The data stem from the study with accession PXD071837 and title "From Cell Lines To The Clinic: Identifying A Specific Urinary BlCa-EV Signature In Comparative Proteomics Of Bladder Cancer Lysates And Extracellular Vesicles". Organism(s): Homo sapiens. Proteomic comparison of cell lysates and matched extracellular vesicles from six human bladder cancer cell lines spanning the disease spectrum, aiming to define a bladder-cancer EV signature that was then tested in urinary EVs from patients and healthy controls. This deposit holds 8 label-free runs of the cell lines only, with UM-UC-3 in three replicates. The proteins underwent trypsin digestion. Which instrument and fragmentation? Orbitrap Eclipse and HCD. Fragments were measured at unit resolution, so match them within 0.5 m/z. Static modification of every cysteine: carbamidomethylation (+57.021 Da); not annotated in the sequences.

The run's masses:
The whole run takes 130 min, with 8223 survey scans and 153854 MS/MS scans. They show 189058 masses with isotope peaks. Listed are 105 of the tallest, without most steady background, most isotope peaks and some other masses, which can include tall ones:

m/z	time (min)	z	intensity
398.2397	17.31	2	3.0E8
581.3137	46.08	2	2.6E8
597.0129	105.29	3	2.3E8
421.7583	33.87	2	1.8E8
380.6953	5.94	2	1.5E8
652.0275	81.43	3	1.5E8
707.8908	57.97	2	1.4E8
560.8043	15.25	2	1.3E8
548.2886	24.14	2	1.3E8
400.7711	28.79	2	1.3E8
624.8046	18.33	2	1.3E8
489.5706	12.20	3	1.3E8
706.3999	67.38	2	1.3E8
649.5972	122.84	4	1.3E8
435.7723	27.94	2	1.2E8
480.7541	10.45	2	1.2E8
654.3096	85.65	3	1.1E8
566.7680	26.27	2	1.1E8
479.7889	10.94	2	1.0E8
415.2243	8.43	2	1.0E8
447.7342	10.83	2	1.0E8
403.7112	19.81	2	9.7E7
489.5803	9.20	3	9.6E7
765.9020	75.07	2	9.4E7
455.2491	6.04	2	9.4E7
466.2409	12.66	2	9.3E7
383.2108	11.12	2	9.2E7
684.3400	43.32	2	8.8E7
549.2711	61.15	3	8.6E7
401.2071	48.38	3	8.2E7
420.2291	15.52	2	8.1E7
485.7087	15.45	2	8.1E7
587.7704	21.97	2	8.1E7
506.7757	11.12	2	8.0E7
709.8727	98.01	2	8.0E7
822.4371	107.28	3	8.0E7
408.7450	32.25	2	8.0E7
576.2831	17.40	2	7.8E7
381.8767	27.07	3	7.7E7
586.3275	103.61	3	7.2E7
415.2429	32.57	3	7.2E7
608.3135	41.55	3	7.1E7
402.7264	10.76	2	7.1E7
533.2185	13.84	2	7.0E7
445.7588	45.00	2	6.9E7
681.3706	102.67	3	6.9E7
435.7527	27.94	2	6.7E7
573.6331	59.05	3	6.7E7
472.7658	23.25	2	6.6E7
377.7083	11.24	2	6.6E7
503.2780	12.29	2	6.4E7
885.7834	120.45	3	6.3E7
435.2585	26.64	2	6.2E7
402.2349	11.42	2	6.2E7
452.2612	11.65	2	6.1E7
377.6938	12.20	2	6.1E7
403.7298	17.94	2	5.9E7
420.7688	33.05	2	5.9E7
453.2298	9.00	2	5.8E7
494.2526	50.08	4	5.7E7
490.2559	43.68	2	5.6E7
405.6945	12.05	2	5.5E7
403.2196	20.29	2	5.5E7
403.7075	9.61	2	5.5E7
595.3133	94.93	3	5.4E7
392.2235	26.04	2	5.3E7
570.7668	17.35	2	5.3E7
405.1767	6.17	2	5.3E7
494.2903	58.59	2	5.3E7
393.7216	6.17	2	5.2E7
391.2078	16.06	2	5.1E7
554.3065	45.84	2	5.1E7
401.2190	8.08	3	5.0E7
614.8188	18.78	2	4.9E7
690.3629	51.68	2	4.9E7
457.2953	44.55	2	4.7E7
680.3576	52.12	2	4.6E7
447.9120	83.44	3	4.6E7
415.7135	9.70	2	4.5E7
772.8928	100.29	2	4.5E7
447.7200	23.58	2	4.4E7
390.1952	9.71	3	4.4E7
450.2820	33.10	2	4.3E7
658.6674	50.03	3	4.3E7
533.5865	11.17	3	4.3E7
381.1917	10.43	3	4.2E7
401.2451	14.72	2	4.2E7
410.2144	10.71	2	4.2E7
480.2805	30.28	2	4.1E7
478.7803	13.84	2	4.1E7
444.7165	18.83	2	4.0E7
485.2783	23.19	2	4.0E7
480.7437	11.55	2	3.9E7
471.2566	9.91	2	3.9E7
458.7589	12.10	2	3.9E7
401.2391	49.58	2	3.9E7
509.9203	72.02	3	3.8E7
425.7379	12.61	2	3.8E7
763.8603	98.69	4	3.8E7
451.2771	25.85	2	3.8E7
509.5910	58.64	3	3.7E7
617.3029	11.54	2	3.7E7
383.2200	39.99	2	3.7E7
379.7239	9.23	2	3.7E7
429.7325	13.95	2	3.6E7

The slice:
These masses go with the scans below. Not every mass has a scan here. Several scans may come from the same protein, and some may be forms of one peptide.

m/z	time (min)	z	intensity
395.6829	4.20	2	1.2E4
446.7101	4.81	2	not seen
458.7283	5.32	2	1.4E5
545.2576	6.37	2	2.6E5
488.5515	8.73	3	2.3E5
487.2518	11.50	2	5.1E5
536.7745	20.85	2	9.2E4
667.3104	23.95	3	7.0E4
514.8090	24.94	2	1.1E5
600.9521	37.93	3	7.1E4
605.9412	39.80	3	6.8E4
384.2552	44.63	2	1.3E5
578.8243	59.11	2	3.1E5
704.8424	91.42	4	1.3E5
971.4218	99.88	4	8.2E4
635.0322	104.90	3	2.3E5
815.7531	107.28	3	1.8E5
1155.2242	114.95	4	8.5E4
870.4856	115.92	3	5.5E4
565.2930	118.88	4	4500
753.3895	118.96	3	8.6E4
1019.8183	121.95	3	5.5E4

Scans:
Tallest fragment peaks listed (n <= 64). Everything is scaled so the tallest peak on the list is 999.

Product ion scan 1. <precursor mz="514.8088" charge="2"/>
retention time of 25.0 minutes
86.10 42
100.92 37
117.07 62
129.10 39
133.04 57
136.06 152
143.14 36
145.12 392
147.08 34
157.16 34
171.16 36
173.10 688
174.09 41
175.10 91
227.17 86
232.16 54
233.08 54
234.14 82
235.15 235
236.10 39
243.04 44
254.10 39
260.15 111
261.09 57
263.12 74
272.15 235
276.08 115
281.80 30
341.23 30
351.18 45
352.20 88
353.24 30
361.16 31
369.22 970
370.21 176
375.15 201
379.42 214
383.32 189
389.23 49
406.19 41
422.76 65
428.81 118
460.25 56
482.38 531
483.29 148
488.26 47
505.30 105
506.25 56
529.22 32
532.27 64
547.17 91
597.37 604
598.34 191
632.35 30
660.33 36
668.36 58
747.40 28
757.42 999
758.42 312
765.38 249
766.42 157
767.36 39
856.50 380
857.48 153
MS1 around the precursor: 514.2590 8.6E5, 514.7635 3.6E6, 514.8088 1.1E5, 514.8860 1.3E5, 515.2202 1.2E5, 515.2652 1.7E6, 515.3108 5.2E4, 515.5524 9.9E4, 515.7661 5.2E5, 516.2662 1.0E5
Ion assignments: [(86.10, "immonium L/I"), (129.10, "y1-H2O"), (147.08, "y1"), (254.10, "b2-H2O"), (260.15, "y2"), (272.15, "b2"), (341.23, "a3"), (351.18, "b3-H2O"), (352.20, "b3-NH3"), (353.24, "b3-NH3 M+1"), (369.22, "b3"), (370.21, "b3 M+1"), (379.42, "y7++"), (482.38, "b4"), (483.29, "b4 M+1"), (529.22, "y5-H2O"), (660.33, "y6"), (757.42, "y7"), (758.42, "y7 M+1")]
Candidates, best first:
- DRPLTVSLK [probable, 95%]

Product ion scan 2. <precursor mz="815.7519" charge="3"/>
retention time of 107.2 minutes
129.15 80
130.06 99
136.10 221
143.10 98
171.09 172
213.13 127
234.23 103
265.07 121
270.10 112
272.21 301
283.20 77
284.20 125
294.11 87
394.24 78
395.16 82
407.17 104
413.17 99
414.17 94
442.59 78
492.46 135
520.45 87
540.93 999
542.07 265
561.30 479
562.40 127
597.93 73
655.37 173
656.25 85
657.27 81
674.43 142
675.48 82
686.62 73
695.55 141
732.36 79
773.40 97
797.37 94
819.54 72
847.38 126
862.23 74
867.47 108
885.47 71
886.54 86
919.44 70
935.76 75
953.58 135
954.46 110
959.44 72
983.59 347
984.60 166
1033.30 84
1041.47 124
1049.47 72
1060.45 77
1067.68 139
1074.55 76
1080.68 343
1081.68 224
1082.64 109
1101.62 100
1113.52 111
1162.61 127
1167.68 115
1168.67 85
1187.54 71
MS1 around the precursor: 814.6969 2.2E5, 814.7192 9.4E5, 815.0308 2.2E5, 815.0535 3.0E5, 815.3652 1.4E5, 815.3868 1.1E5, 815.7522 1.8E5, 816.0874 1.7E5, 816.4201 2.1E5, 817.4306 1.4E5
Ion assignments: [(129.15, "y1-H2O"), (143.10, "a2"), (171.09, "b2"), (234.23, "y2"), (492.46, "y9++"), (540.93, "y10++"), (561.30, "y5"), (562.40, "y5 M+1"), (674.43, "y6"), (675.48, "y6 M+1"), (773.40, "y7"), (886.54, "y8"), (953.58, "b9"), (983.59, "y9"), (984.60, "y9 M+1"), (1080.68, "y10"), (1081.68, "y10 M+1"), (1167.68, "y11"), (1168.67, "y11 M+1")]
Candidates, best first:
- GLQPGEEELPDISPPIVIPDDSK [secure, 99%]

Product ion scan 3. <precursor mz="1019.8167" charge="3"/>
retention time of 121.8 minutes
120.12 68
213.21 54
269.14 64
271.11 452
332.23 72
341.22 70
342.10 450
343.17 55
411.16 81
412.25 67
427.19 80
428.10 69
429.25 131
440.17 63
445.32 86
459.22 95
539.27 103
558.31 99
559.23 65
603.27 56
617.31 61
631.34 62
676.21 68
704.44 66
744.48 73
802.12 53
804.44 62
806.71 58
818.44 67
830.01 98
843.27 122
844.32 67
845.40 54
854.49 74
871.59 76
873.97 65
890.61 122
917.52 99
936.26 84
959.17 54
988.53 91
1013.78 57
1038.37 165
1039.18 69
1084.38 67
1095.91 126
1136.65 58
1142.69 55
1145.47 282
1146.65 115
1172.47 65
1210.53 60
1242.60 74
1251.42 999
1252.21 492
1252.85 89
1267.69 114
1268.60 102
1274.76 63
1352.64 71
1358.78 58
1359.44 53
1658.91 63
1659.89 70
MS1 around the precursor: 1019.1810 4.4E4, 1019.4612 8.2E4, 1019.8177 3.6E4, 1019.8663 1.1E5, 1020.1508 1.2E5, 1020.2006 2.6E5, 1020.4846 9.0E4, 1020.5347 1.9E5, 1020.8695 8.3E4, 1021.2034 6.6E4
Ion assignments: [(120.12, "immonium F"), (445.32, "b4"), (459.22, "y4 or b8++"), (617.31, "y6"), (704.44, "y7"), (890.61, "y8"), (917.52, "b8"), (988.53, "b9"), (1267.69, "y11"), (1268.60, "y11 M+1")]
Candidates, best first:
- IPFSACLQAFSEPENVDDFWSSALQAK [probable, 90%]

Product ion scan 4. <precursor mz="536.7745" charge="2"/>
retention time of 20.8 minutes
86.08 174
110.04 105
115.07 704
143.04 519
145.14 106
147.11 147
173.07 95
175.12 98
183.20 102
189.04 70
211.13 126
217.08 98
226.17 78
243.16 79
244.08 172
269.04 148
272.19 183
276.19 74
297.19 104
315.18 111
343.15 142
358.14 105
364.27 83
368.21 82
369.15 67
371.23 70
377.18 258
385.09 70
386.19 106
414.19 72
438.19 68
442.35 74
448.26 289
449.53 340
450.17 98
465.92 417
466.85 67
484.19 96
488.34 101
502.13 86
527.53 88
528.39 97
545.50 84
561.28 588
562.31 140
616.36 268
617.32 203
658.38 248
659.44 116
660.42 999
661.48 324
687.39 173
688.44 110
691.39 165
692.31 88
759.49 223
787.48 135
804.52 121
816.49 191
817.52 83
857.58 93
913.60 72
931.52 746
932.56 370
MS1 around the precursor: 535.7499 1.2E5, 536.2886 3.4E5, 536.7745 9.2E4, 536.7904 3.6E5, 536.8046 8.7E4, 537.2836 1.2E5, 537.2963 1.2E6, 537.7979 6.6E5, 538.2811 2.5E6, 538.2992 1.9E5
Ion assignments: [(115.07, "a2"), (143.04, "b2"), (175.12, "y1"), (244.08, "a3"), (272.19, "b3 or y2"), (465.92, "y9++"), (488.34, "b5"), (528.39, "y5"), (616.36, "b7"), (913.60, "y9-NH3")]
Candidates, best first:
- AAEESGAKGPR [uncertain, 50%]

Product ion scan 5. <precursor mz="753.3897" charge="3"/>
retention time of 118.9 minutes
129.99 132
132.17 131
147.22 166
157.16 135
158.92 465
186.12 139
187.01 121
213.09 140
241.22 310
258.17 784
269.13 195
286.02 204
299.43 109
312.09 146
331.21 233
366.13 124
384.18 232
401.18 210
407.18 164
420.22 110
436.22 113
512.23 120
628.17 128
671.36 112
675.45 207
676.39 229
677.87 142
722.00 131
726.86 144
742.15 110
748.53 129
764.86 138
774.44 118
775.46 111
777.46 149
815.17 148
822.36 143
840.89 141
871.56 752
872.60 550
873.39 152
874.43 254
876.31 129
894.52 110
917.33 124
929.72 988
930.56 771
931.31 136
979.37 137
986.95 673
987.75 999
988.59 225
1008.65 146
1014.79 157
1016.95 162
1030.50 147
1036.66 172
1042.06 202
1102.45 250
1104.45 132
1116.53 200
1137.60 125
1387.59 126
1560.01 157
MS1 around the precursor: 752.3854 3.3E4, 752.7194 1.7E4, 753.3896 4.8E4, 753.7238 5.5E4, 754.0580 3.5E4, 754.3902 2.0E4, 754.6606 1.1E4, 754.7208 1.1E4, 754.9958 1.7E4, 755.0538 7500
Ion assignments: [(147.22, "y1"), (158.92, "immonium W"), (258.17, "a2"), (286.02, "b2"), (331.21, "y3"), (401.18, "b3"), (671.36, "a6"), (675.45, "y6"), (774.44, "y7"), (815.17, "y15-H2O++"), (871.56, "y8"), (929.72, "y17++"), (986.95, "y18++"), (1008.65, "b9"), (1036.66, "y19++"), (1137.60, "y10"), (1387.59, "b12"), (1560.01, "y14")]
Candidates, best first:
- WVDPNSPVLLEDPVLCALAK with a sodium ion in place of a proton (+21.982 Da) (unlocalised) [probable, 90%]

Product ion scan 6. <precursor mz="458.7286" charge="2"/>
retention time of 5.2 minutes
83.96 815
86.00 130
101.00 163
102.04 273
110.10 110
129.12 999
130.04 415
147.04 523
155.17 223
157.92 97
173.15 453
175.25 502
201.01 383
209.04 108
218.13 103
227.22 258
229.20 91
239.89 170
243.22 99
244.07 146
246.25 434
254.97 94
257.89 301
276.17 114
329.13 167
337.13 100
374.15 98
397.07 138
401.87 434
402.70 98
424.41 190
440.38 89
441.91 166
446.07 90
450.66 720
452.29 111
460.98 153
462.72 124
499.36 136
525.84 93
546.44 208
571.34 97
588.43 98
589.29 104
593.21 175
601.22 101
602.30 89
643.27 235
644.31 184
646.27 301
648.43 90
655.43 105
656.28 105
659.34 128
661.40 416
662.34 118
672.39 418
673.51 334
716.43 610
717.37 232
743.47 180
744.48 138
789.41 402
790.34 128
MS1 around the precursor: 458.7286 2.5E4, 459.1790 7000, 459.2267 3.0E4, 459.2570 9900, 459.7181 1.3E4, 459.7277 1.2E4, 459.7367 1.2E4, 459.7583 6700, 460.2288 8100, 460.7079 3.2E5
Ion assignments: [(129.12, "y1-H2O"), (147.04, "y1"), (173.15, "a2"), (201.01, "b2"), (218.13, "y2"), (239.89, "b3-H2O"), (257.89, "b3"), (329.13, "b4"), (571.34, "b6 or y5-NH3"), (588.43, "y5"), (659.34, "y6"), (716.43, "y7"), (717.37, "y7 M+1")]
Candidates, best first:
- AEGAQNQAK [probable, 95%]

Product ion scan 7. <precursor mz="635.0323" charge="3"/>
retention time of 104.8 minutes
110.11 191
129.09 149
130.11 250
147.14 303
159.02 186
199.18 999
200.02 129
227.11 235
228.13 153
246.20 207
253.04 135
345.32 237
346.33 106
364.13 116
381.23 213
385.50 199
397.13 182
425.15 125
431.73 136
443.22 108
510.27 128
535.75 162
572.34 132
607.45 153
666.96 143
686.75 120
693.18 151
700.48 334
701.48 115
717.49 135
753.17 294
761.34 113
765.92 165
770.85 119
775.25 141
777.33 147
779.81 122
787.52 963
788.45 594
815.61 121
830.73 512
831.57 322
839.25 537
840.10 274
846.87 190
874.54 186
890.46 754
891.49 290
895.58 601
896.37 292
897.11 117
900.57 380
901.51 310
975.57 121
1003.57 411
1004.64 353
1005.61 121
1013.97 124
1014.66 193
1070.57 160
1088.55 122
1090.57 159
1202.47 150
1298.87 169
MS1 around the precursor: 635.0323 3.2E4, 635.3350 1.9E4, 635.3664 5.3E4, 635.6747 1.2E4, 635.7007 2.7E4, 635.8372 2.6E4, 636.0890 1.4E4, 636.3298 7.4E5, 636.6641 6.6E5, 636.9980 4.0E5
Ion assignments: [(110.11, "immonium H"), (129.09, "y1-H2O"), (130.11, "y1-NH3"), (147.14, "y1"), (159.02, "immonium W"), (199.18, "a2"), (227.11, "b2"), (246.20, "y2"), (345.32, "y3"), (572.34, "y5"), (607.45, "b5"), (700.48, "y6"), (701.48, "y6 M+1"), (717.49, "y12++"), (765.92, "y13-H2O++"), (775.25, "y13++"), (779.81, "b13++"), (787.52, "y7"), (788.45, "y7 M+1"), (839.25, "y14++"), (890.46, "b7"), (891.49, "b7 M+1"), (895.58, "y15++"), (900.57, "y8"), (1003.57, "b8")]
Candidates, best first:
- LLQDHPWLLSQNLVVK [secure, 99%]

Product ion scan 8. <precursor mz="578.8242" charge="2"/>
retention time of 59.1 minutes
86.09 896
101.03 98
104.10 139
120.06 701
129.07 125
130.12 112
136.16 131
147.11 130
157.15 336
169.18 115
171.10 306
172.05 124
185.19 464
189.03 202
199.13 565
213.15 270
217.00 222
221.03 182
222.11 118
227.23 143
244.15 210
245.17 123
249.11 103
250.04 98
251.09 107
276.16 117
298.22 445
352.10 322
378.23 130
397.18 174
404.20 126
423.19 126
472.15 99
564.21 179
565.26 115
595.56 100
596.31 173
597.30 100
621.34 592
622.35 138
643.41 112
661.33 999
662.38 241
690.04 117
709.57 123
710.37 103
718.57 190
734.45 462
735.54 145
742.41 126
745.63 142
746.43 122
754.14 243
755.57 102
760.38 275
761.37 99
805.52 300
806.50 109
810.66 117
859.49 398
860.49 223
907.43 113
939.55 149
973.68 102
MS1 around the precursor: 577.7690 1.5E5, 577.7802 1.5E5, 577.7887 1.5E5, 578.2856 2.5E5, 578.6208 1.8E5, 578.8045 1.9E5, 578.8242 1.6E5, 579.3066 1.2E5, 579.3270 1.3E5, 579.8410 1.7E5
Ion assignments: [(86.09, "immonium L/I"), (129.07, "y1-H2O"), (147.11, "y1"), (157.15, "a2"), (185.19, "b2"), (298.22, "b3"), (397.18, "b4"), (404.20, "y4"), (564.21, "y5"), (661.33, "y6"), (662.38, "y6 M+1"), (742.41, "y7-H2O"), (760.38, "y7"), (761.37, "y7 M+1"), (859.49, "y8"), (860.49, "y8 M+1")]
Candidates, best first:
- ALIVVPCAEGK [secure, 98%]

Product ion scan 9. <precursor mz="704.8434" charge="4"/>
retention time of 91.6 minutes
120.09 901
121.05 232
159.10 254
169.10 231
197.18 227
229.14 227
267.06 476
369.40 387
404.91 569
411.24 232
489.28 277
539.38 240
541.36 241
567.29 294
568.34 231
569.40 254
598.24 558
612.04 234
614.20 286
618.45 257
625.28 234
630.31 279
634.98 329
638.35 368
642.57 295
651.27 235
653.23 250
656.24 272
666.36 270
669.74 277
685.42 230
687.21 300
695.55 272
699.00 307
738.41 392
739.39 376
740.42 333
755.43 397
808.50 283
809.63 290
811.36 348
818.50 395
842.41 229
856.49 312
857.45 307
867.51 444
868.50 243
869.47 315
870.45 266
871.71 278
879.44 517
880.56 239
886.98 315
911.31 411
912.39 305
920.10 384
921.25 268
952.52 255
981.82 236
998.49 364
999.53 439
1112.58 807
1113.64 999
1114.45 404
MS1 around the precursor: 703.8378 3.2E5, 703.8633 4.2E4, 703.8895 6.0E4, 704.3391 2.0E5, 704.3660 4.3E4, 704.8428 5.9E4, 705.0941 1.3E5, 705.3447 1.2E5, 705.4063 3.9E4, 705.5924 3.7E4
Ion assignments: [(120.09, "immonium F"), (197.18, "b2-H2O"), (669.74, "b14++"), (811.36, "b9 or b17++"), (818.50, "y6")]
Candidates, best first:
- DVQLSGPGGQAQAEAPDLYTYFTM[Oxidation]LK [uncertain, 60%]

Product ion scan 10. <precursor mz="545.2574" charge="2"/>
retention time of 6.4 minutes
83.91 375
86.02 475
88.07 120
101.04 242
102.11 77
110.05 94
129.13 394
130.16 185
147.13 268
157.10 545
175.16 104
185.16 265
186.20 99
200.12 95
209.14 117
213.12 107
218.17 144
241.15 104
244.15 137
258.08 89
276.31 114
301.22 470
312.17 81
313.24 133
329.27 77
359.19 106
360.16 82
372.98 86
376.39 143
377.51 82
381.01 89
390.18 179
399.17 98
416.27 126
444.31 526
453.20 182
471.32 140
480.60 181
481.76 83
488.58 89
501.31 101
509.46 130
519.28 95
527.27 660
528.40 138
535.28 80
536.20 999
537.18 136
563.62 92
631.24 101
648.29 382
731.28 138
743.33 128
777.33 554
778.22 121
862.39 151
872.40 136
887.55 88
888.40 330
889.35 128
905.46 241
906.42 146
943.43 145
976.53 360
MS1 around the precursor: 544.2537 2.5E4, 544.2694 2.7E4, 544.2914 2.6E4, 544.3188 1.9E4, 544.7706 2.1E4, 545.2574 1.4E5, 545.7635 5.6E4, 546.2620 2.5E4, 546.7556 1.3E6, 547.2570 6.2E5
Ion assignments: [(129.13, "y1-H2O"), (147.13, "y1"), (157.10, "a2"), (185.16, "b2"), (276.31, "y2"), (313.24, "b3"), (390.18, "y3"), (453.20, "y7++"), (519.28, "y4"), (536.20, "p-H2O++"), (631.24, "y5-NH3"), (648.29, "y5"), (777.33, "y6"), (778.22, "y6 M+1"), (888.40, "y7-NH3"), (889.35, "y7-NH3 M+1"), (905.46, "y7"), (906.42, "y7 M+1"), (943.43, "b8"), (976.53, "y8")]
Candidates, best first:
- LAQEEENEK [secure, 99%]

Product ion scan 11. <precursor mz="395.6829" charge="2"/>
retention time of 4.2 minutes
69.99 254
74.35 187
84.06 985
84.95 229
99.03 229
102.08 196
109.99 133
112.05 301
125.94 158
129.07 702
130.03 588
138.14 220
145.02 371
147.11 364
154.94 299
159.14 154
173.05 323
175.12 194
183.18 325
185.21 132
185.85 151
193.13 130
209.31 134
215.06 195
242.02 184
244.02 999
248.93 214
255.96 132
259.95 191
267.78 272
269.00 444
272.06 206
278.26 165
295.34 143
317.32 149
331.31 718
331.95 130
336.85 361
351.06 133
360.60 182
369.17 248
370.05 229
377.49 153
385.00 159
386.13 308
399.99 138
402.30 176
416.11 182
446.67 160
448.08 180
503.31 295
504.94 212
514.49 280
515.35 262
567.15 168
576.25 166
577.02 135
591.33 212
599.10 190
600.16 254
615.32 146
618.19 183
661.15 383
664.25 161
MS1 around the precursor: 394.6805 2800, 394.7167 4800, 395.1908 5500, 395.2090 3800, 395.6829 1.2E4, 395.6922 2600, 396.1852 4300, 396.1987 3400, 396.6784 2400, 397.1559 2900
Ion assignments: [(69.99, "immonium P"), (129.07, "y1-H2O"), (147.11, "y1"), (244.02, "b2 or y2"), (331.31, "y3 or b3")]
Candidates, best first:
- QDSESPK [uncertain, 55%]
- GSEEGSPK [outside chance, 5%]
The evidence is split between these peptides.

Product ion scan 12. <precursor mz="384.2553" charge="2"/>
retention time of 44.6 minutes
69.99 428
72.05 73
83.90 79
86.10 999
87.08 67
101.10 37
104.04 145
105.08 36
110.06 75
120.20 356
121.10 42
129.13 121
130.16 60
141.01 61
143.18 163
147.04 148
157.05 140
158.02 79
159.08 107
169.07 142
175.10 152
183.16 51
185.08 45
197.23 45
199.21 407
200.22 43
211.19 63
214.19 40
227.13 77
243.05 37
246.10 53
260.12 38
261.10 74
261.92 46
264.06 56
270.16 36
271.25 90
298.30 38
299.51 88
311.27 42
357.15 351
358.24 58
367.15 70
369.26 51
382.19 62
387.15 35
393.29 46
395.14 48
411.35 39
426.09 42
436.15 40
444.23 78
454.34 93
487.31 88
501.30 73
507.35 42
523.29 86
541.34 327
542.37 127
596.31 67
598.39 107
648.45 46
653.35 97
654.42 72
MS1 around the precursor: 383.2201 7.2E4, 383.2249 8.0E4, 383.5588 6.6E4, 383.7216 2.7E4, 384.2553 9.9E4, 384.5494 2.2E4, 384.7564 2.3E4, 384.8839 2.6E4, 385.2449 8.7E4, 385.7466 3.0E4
Ion assignments: [(69.99, "immonium P"), (129.13, "y1-H2O"), (147.04, "y1"), (199.21, "a2"), (227.13, "b2"), (260.12, "y2"), (271.25, "y5++"), (357.15, "y3"), (358.24, "y3 M+1"), (393.29, "b4-H2O"), (411.35, "b4"), (444.23, "y4"), (523.29, "y5-H2O"), (541.34, "y5"), (542.37, "y5 M+1")]
Candidates, best first:
- LLPSPLK [probable, 90%]

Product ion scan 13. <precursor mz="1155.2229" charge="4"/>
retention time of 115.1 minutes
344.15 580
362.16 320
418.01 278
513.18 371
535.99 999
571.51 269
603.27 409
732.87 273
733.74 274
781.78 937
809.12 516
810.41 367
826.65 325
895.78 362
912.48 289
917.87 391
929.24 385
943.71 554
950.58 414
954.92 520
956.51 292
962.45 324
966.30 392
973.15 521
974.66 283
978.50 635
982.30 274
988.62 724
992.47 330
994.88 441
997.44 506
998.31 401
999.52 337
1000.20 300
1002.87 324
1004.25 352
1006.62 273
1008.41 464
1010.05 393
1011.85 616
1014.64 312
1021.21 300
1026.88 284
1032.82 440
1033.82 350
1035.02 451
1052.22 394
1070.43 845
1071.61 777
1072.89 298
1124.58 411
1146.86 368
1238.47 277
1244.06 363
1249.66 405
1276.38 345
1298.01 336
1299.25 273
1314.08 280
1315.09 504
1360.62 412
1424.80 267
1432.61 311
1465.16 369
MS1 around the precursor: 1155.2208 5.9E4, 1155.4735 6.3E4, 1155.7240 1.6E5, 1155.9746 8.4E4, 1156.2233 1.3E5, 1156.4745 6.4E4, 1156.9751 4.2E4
Ion assignments: no assignments
Candidates, best first: not identified

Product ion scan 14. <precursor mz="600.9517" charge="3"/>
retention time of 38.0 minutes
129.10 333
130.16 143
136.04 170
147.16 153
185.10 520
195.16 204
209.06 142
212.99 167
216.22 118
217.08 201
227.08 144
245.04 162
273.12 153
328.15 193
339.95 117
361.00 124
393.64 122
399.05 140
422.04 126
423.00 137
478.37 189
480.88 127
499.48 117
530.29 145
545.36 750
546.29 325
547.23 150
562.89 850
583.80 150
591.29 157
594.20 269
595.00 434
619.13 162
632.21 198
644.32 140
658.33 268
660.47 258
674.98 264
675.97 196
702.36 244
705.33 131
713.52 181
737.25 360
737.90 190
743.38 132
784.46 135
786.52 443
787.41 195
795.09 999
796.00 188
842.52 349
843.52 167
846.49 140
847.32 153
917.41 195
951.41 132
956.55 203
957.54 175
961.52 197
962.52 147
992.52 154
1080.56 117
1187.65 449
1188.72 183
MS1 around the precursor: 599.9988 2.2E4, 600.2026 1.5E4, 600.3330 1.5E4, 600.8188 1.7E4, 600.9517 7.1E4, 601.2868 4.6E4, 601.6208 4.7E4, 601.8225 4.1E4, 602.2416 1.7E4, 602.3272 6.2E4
Ion assignments: [(129.10, "y1-H2O"), (147.16, "y1"), (185.10, "b2"), (217.08, "y2-NH3"), (658.33, "y7-H2O"), (784.46, "b16++"), (917.41, "y10")]
Candidates, best first:
- IAEDPSRDGPSPNSGSSK [favoured, 65%]
- DENKLSSANGHEERSK [outside chance, 5%]
The evidence is split between these peptides.

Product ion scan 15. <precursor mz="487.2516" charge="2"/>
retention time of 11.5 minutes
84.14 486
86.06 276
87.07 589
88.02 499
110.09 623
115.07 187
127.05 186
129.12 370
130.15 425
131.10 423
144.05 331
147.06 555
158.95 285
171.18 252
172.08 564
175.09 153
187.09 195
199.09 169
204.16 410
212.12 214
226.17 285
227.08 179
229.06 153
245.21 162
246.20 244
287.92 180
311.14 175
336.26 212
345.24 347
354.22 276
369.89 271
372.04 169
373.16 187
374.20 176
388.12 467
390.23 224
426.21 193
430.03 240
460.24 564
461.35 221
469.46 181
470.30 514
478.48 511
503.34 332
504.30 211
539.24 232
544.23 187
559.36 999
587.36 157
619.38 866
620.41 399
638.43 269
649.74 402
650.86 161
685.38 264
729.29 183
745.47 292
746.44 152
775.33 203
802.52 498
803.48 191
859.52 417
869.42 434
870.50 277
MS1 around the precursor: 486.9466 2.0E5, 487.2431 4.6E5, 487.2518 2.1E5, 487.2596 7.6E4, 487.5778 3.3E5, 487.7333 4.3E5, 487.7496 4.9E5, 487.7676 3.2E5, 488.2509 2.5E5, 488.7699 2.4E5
Ion assignments: [(87.07, "a1"), (129.12, "y1-H2O"), (144.05, "a2"), (147.06, "y1"), (172.08, "b2"), (212.12, "b3-NH3"), (229.06, "b3"), (246.20, "y2"), (345.24, "y3"), (460.24, "y4"), (461.35, "y4 M+1"), (478.48, "p-H2O++"), (559.36, "y5"), (745.47, "y7"), (746.44, "y7 M+1"), (802.52, "y8"), (803.48, "y8 M+1"), (859.52, "y9")]
Candidates, best first:
- NGGGEVDVVK [secure, 99%]

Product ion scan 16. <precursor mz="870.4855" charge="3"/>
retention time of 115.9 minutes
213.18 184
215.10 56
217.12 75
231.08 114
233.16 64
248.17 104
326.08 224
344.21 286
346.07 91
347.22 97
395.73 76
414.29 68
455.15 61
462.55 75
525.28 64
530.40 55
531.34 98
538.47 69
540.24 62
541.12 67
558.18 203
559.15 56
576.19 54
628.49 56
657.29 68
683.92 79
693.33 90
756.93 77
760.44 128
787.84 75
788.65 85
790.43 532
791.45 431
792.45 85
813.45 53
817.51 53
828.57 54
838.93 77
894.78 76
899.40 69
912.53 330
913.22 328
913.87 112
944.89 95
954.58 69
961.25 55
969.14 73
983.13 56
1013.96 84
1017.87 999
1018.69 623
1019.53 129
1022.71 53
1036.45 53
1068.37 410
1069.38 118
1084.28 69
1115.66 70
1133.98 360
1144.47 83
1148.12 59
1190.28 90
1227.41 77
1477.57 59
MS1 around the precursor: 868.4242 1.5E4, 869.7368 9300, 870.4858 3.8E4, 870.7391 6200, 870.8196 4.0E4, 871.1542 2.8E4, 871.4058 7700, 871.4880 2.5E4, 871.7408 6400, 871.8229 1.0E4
Ion assignments: [(213.18, "b2-H2O"), (231.08, "b2"), (248.17, "y2"), (326.08, "b3-H2O"), (344.21, "b3"), (347.22, "y3"), (531.34, "y5"), (558.18, "b5-H2O"), (559.15, "b5-H2O M+1"), (576.19, "b5"), (628.49, "y12++"), (790.43, "y15++"), (912.53, "y17++"), (969.14, "y18++"), (1017.87, "y19++"), (1068.37, "y20++"), (1133.98, "y21++"), (1190.28, "y22++")]
Candidates, best first:
- ETLMTPIPFARPQDLGPTIAIVTK [secure, 99%]

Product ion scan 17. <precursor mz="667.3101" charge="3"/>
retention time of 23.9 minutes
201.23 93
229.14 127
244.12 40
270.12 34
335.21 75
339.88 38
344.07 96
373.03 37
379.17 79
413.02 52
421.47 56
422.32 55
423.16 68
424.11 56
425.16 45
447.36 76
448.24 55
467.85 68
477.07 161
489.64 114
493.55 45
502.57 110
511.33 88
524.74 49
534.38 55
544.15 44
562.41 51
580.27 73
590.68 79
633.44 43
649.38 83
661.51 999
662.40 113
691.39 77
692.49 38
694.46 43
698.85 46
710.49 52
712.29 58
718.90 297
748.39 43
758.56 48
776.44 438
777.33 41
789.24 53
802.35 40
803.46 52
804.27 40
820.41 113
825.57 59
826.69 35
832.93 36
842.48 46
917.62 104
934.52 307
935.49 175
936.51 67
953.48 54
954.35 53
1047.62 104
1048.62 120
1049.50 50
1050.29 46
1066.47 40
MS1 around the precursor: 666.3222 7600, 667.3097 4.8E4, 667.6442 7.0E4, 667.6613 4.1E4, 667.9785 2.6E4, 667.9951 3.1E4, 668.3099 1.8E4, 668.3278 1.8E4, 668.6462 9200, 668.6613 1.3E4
Ion assignments: [(335.21, "y3"), (379.17, "b3"), (467.85, "y8++"), (477.07, "b8++"), (562.41, "y5"), (661.51, "p-H2O+++"), (691.39, "y6"), (692.49, "y6 M+1"), (776.44, "b13++"), (820.41, "y7"), (934.52, "y8"), (935.49, "y8 M+1"), (953.48, "b8"), (1047.62, "y9"), (1066.47, "b9")]
Candidates, best first:
- IQHN[Deamidated]GNCQLNEENLSTK [favoured, 75%]
- IQHNGN[Deamidated]CQLNEENLSTK [outside chance, 15%]
These differ only in where the modification sits.

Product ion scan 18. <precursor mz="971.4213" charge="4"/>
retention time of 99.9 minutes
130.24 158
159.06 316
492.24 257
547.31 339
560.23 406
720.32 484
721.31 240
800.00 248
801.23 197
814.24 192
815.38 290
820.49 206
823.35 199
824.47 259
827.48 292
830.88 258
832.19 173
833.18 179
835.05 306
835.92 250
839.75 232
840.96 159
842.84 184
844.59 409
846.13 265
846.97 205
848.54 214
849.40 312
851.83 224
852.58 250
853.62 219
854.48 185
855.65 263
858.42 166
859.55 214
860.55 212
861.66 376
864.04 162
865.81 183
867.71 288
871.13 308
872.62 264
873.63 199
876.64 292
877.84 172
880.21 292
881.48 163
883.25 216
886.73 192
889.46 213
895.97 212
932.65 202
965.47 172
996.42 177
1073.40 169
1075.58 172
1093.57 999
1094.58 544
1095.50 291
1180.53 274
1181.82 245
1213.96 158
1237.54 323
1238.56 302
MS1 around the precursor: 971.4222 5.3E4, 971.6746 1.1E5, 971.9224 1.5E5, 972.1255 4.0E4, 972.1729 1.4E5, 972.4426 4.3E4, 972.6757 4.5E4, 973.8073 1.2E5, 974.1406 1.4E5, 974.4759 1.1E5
Ion assignments: [(159.06, "immonium W"), (547.31, "b10++ or y8++"), (560.23, "y4"), (720.32, "y5"), (721.31, "y5 M+1"), (815.38, "y6-H2O"), (824.47, "b8-H2O"), (861.66, "y14++"), (996.42, "y7"), (1093.57, "y8 or b10"), (1180.53, "y9"), (1237.54, "y10"), (1238.56, "y10 M+1")]
Candidates, best first:
- EPVTTPCGHNFCGSCLNETWAVQGSPYLCPQCR [probable, 90%]

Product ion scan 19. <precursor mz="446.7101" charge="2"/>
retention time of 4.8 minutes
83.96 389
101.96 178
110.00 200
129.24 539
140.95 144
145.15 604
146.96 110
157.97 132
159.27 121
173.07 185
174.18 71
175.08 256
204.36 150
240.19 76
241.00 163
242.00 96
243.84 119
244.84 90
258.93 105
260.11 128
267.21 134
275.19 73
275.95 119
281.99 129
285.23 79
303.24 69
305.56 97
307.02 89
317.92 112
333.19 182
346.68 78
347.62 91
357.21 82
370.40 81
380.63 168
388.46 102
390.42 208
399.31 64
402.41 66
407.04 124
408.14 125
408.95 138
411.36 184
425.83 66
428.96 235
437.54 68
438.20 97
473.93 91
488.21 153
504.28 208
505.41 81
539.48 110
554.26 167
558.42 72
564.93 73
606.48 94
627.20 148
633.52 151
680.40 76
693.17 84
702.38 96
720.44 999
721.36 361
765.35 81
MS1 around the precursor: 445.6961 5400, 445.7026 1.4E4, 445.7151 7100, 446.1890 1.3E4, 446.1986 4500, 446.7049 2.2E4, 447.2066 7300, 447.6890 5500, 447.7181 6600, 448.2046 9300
Ion assignments: [(145.15, "a2"), (173.07, "b2"), (175.08, "y1"), (260.11, "b3"), (285.23, "y2-H2O"), (303.24, "y2"), (390.42, "y3"), (504.28, "y4"), (505.41, "y4 M+1"), (633.52, "y5"), (702.38, "y6-H2O"), (720.44, "y6"), (721.36, "y6 M+1")]
Candidates, best first:
- TASENSQR [secure, 99%]

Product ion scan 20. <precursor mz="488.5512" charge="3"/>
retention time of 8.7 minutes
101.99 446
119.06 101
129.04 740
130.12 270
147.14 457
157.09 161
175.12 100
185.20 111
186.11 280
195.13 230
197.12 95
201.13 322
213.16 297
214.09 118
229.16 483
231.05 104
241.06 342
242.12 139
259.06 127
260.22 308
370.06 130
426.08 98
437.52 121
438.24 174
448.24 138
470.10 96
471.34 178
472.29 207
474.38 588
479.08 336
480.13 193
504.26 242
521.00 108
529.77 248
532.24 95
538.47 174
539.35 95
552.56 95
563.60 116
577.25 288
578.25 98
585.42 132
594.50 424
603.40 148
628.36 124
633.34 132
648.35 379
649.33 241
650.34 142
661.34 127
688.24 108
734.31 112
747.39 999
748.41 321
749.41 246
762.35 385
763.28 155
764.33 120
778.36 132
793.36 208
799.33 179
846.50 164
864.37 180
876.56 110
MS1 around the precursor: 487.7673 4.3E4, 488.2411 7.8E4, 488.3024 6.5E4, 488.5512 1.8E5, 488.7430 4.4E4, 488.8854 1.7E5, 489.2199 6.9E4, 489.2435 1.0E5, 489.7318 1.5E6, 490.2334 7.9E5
Ion assignments: [(101.99, "a1"), (129.04, "y1-H2O"), (147.14, "y1"), (231.05, "a2"), (241.06, "b2-H2O"), (259.06, "b2"), (260.22, "y2"), (370.06, "b3-H2O"), (474.38, "y8++"), (504.26, "y4"), (538.47, "b9++"), (633.34, "y5"), (762.35, "y6"), (763.28, "y6 M+1")]
Candidates, best first:
- EEEEGKEEDEIK [secure, 99%]

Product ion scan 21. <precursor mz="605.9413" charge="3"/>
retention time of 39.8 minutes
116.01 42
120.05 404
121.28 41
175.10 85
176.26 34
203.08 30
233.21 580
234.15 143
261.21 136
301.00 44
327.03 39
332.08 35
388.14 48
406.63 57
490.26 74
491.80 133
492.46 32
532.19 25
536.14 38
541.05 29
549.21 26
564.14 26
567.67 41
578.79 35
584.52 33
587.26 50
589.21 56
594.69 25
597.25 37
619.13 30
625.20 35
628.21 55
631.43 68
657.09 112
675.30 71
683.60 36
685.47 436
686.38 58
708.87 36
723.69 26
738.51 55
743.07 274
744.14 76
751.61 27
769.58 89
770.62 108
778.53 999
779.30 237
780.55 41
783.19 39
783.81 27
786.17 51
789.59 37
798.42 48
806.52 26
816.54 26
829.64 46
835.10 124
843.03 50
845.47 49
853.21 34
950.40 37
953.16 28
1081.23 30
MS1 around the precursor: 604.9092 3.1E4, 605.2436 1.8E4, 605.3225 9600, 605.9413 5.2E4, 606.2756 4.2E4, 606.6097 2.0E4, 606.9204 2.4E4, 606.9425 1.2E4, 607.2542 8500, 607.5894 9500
Ion assignments: [(120.05, "immonium F"), (175.10, "y1"), (233.21, "a2"), (261.21, "b2"), (332.08, "b3"), (491.80, "y7++"), (549.21, "y8++"), (657.09, "y11++"), (685.47, "y12++"), (743.07, "y13++"), (769.58, "y14-H2O++"), (778.53, "y14++"), (835.10, "y15++")]
Candidates, best first:
- FLADGGSADTCDQFRR [secure, 99%]

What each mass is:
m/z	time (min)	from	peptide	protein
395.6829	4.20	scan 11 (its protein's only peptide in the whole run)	QDSESPK (uncertain)	ZNF800, if the peptide is right (rests on one peptide)
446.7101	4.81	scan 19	TASENSQR	IKBIP
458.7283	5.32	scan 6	AEGAQNQAK	RRBP1
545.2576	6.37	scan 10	LAQEEENEK	ANKRD2
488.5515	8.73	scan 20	EEEEGKEEDEIK	HMGN5
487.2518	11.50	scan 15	NGGGEVDVVK	NMI
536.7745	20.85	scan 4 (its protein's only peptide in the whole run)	AAEESGAKGPR (only a guess)	TNRC18, if the peptide is right (rests on one peptide)
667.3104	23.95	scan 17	IQHN[Deamidated]GNCQLNEENLSTK (site uncertain)	SREK1 (or a close relative)
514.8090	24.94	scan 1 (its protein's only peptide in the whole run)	DRPLTVSLK	GKAP1 (rests on one peptide)
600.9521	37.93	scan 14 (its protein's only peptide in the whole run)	IAEDPSRDGPSPNSGSSK (uncertain)	RYR2, if the peptide is right (rests on one peptide)
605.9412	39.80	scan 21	FLADGGSADTCDQFRR	ANKRD2
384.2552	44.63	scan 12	LLPSPLK	INTS9
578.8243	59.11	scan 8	ALIVVPCAEGK	SREK1
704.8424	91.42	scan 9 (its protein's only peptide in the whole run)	DVQLSGPGGQAQAEAPDLYTYFTM[Oxidation]LK (uncertain)	THRSP, if the peptide is right (rests on one peptide)
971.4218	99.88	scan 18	EPVTTPCGHNFCGSCLNETWAVQGSPYLCPQCR	TRIM25
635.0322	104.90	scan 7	LLQDHPWLLSQNLVVK	ACLY
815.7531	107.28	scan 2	GLQPGEEELPDISPPIVIPDDSK	USP13
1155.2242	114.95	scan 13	no label	-
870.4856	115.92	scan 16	ETLMTPIPFARPQDLGPTIAIVTK	TBC1D5
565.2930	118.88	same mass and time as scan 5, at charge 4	WVDPNSPVLLEDPVLCALAK with a sodium ion in place of a proton (+21.982 Da) (unlocalised)	AKR1C3 (or a close relative)
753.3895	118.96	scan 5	WVDPNSPVLLEDPVLCALAK with a sodium ion in place of a proton (+21.982 Da) (unlocalised)	AKR1C3 (or a close relative)
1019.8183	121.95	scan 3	IPFSACLQAFSEPENVDDFWSSALQAK	USP13

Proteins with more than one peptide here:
- Scans 2 and 3: 2 peptides of Ubiquitin carboxyl-terminal hydrolase 13 (USP13, Q92995). These scans cover residues 539-565 and 618-640 of its 863 residues.
- Scans 8 and 17: 2 peptides of Isoform 2 of Splicing regulatory glutamine/lysine-rich protein 1 (SREK1, Q8WXA9-2). These scans cover residues 90-100 and 604-620 of its 624 residues. 1 of the peptides could also come from a close relative.
- Scans 10 and 21: 2 peptides of Ankyrin repeat domain-containing protein 2 (ANKRD2, Q9GZV1). These scans cover residues 49-57 and 167-182 of its 360 residues.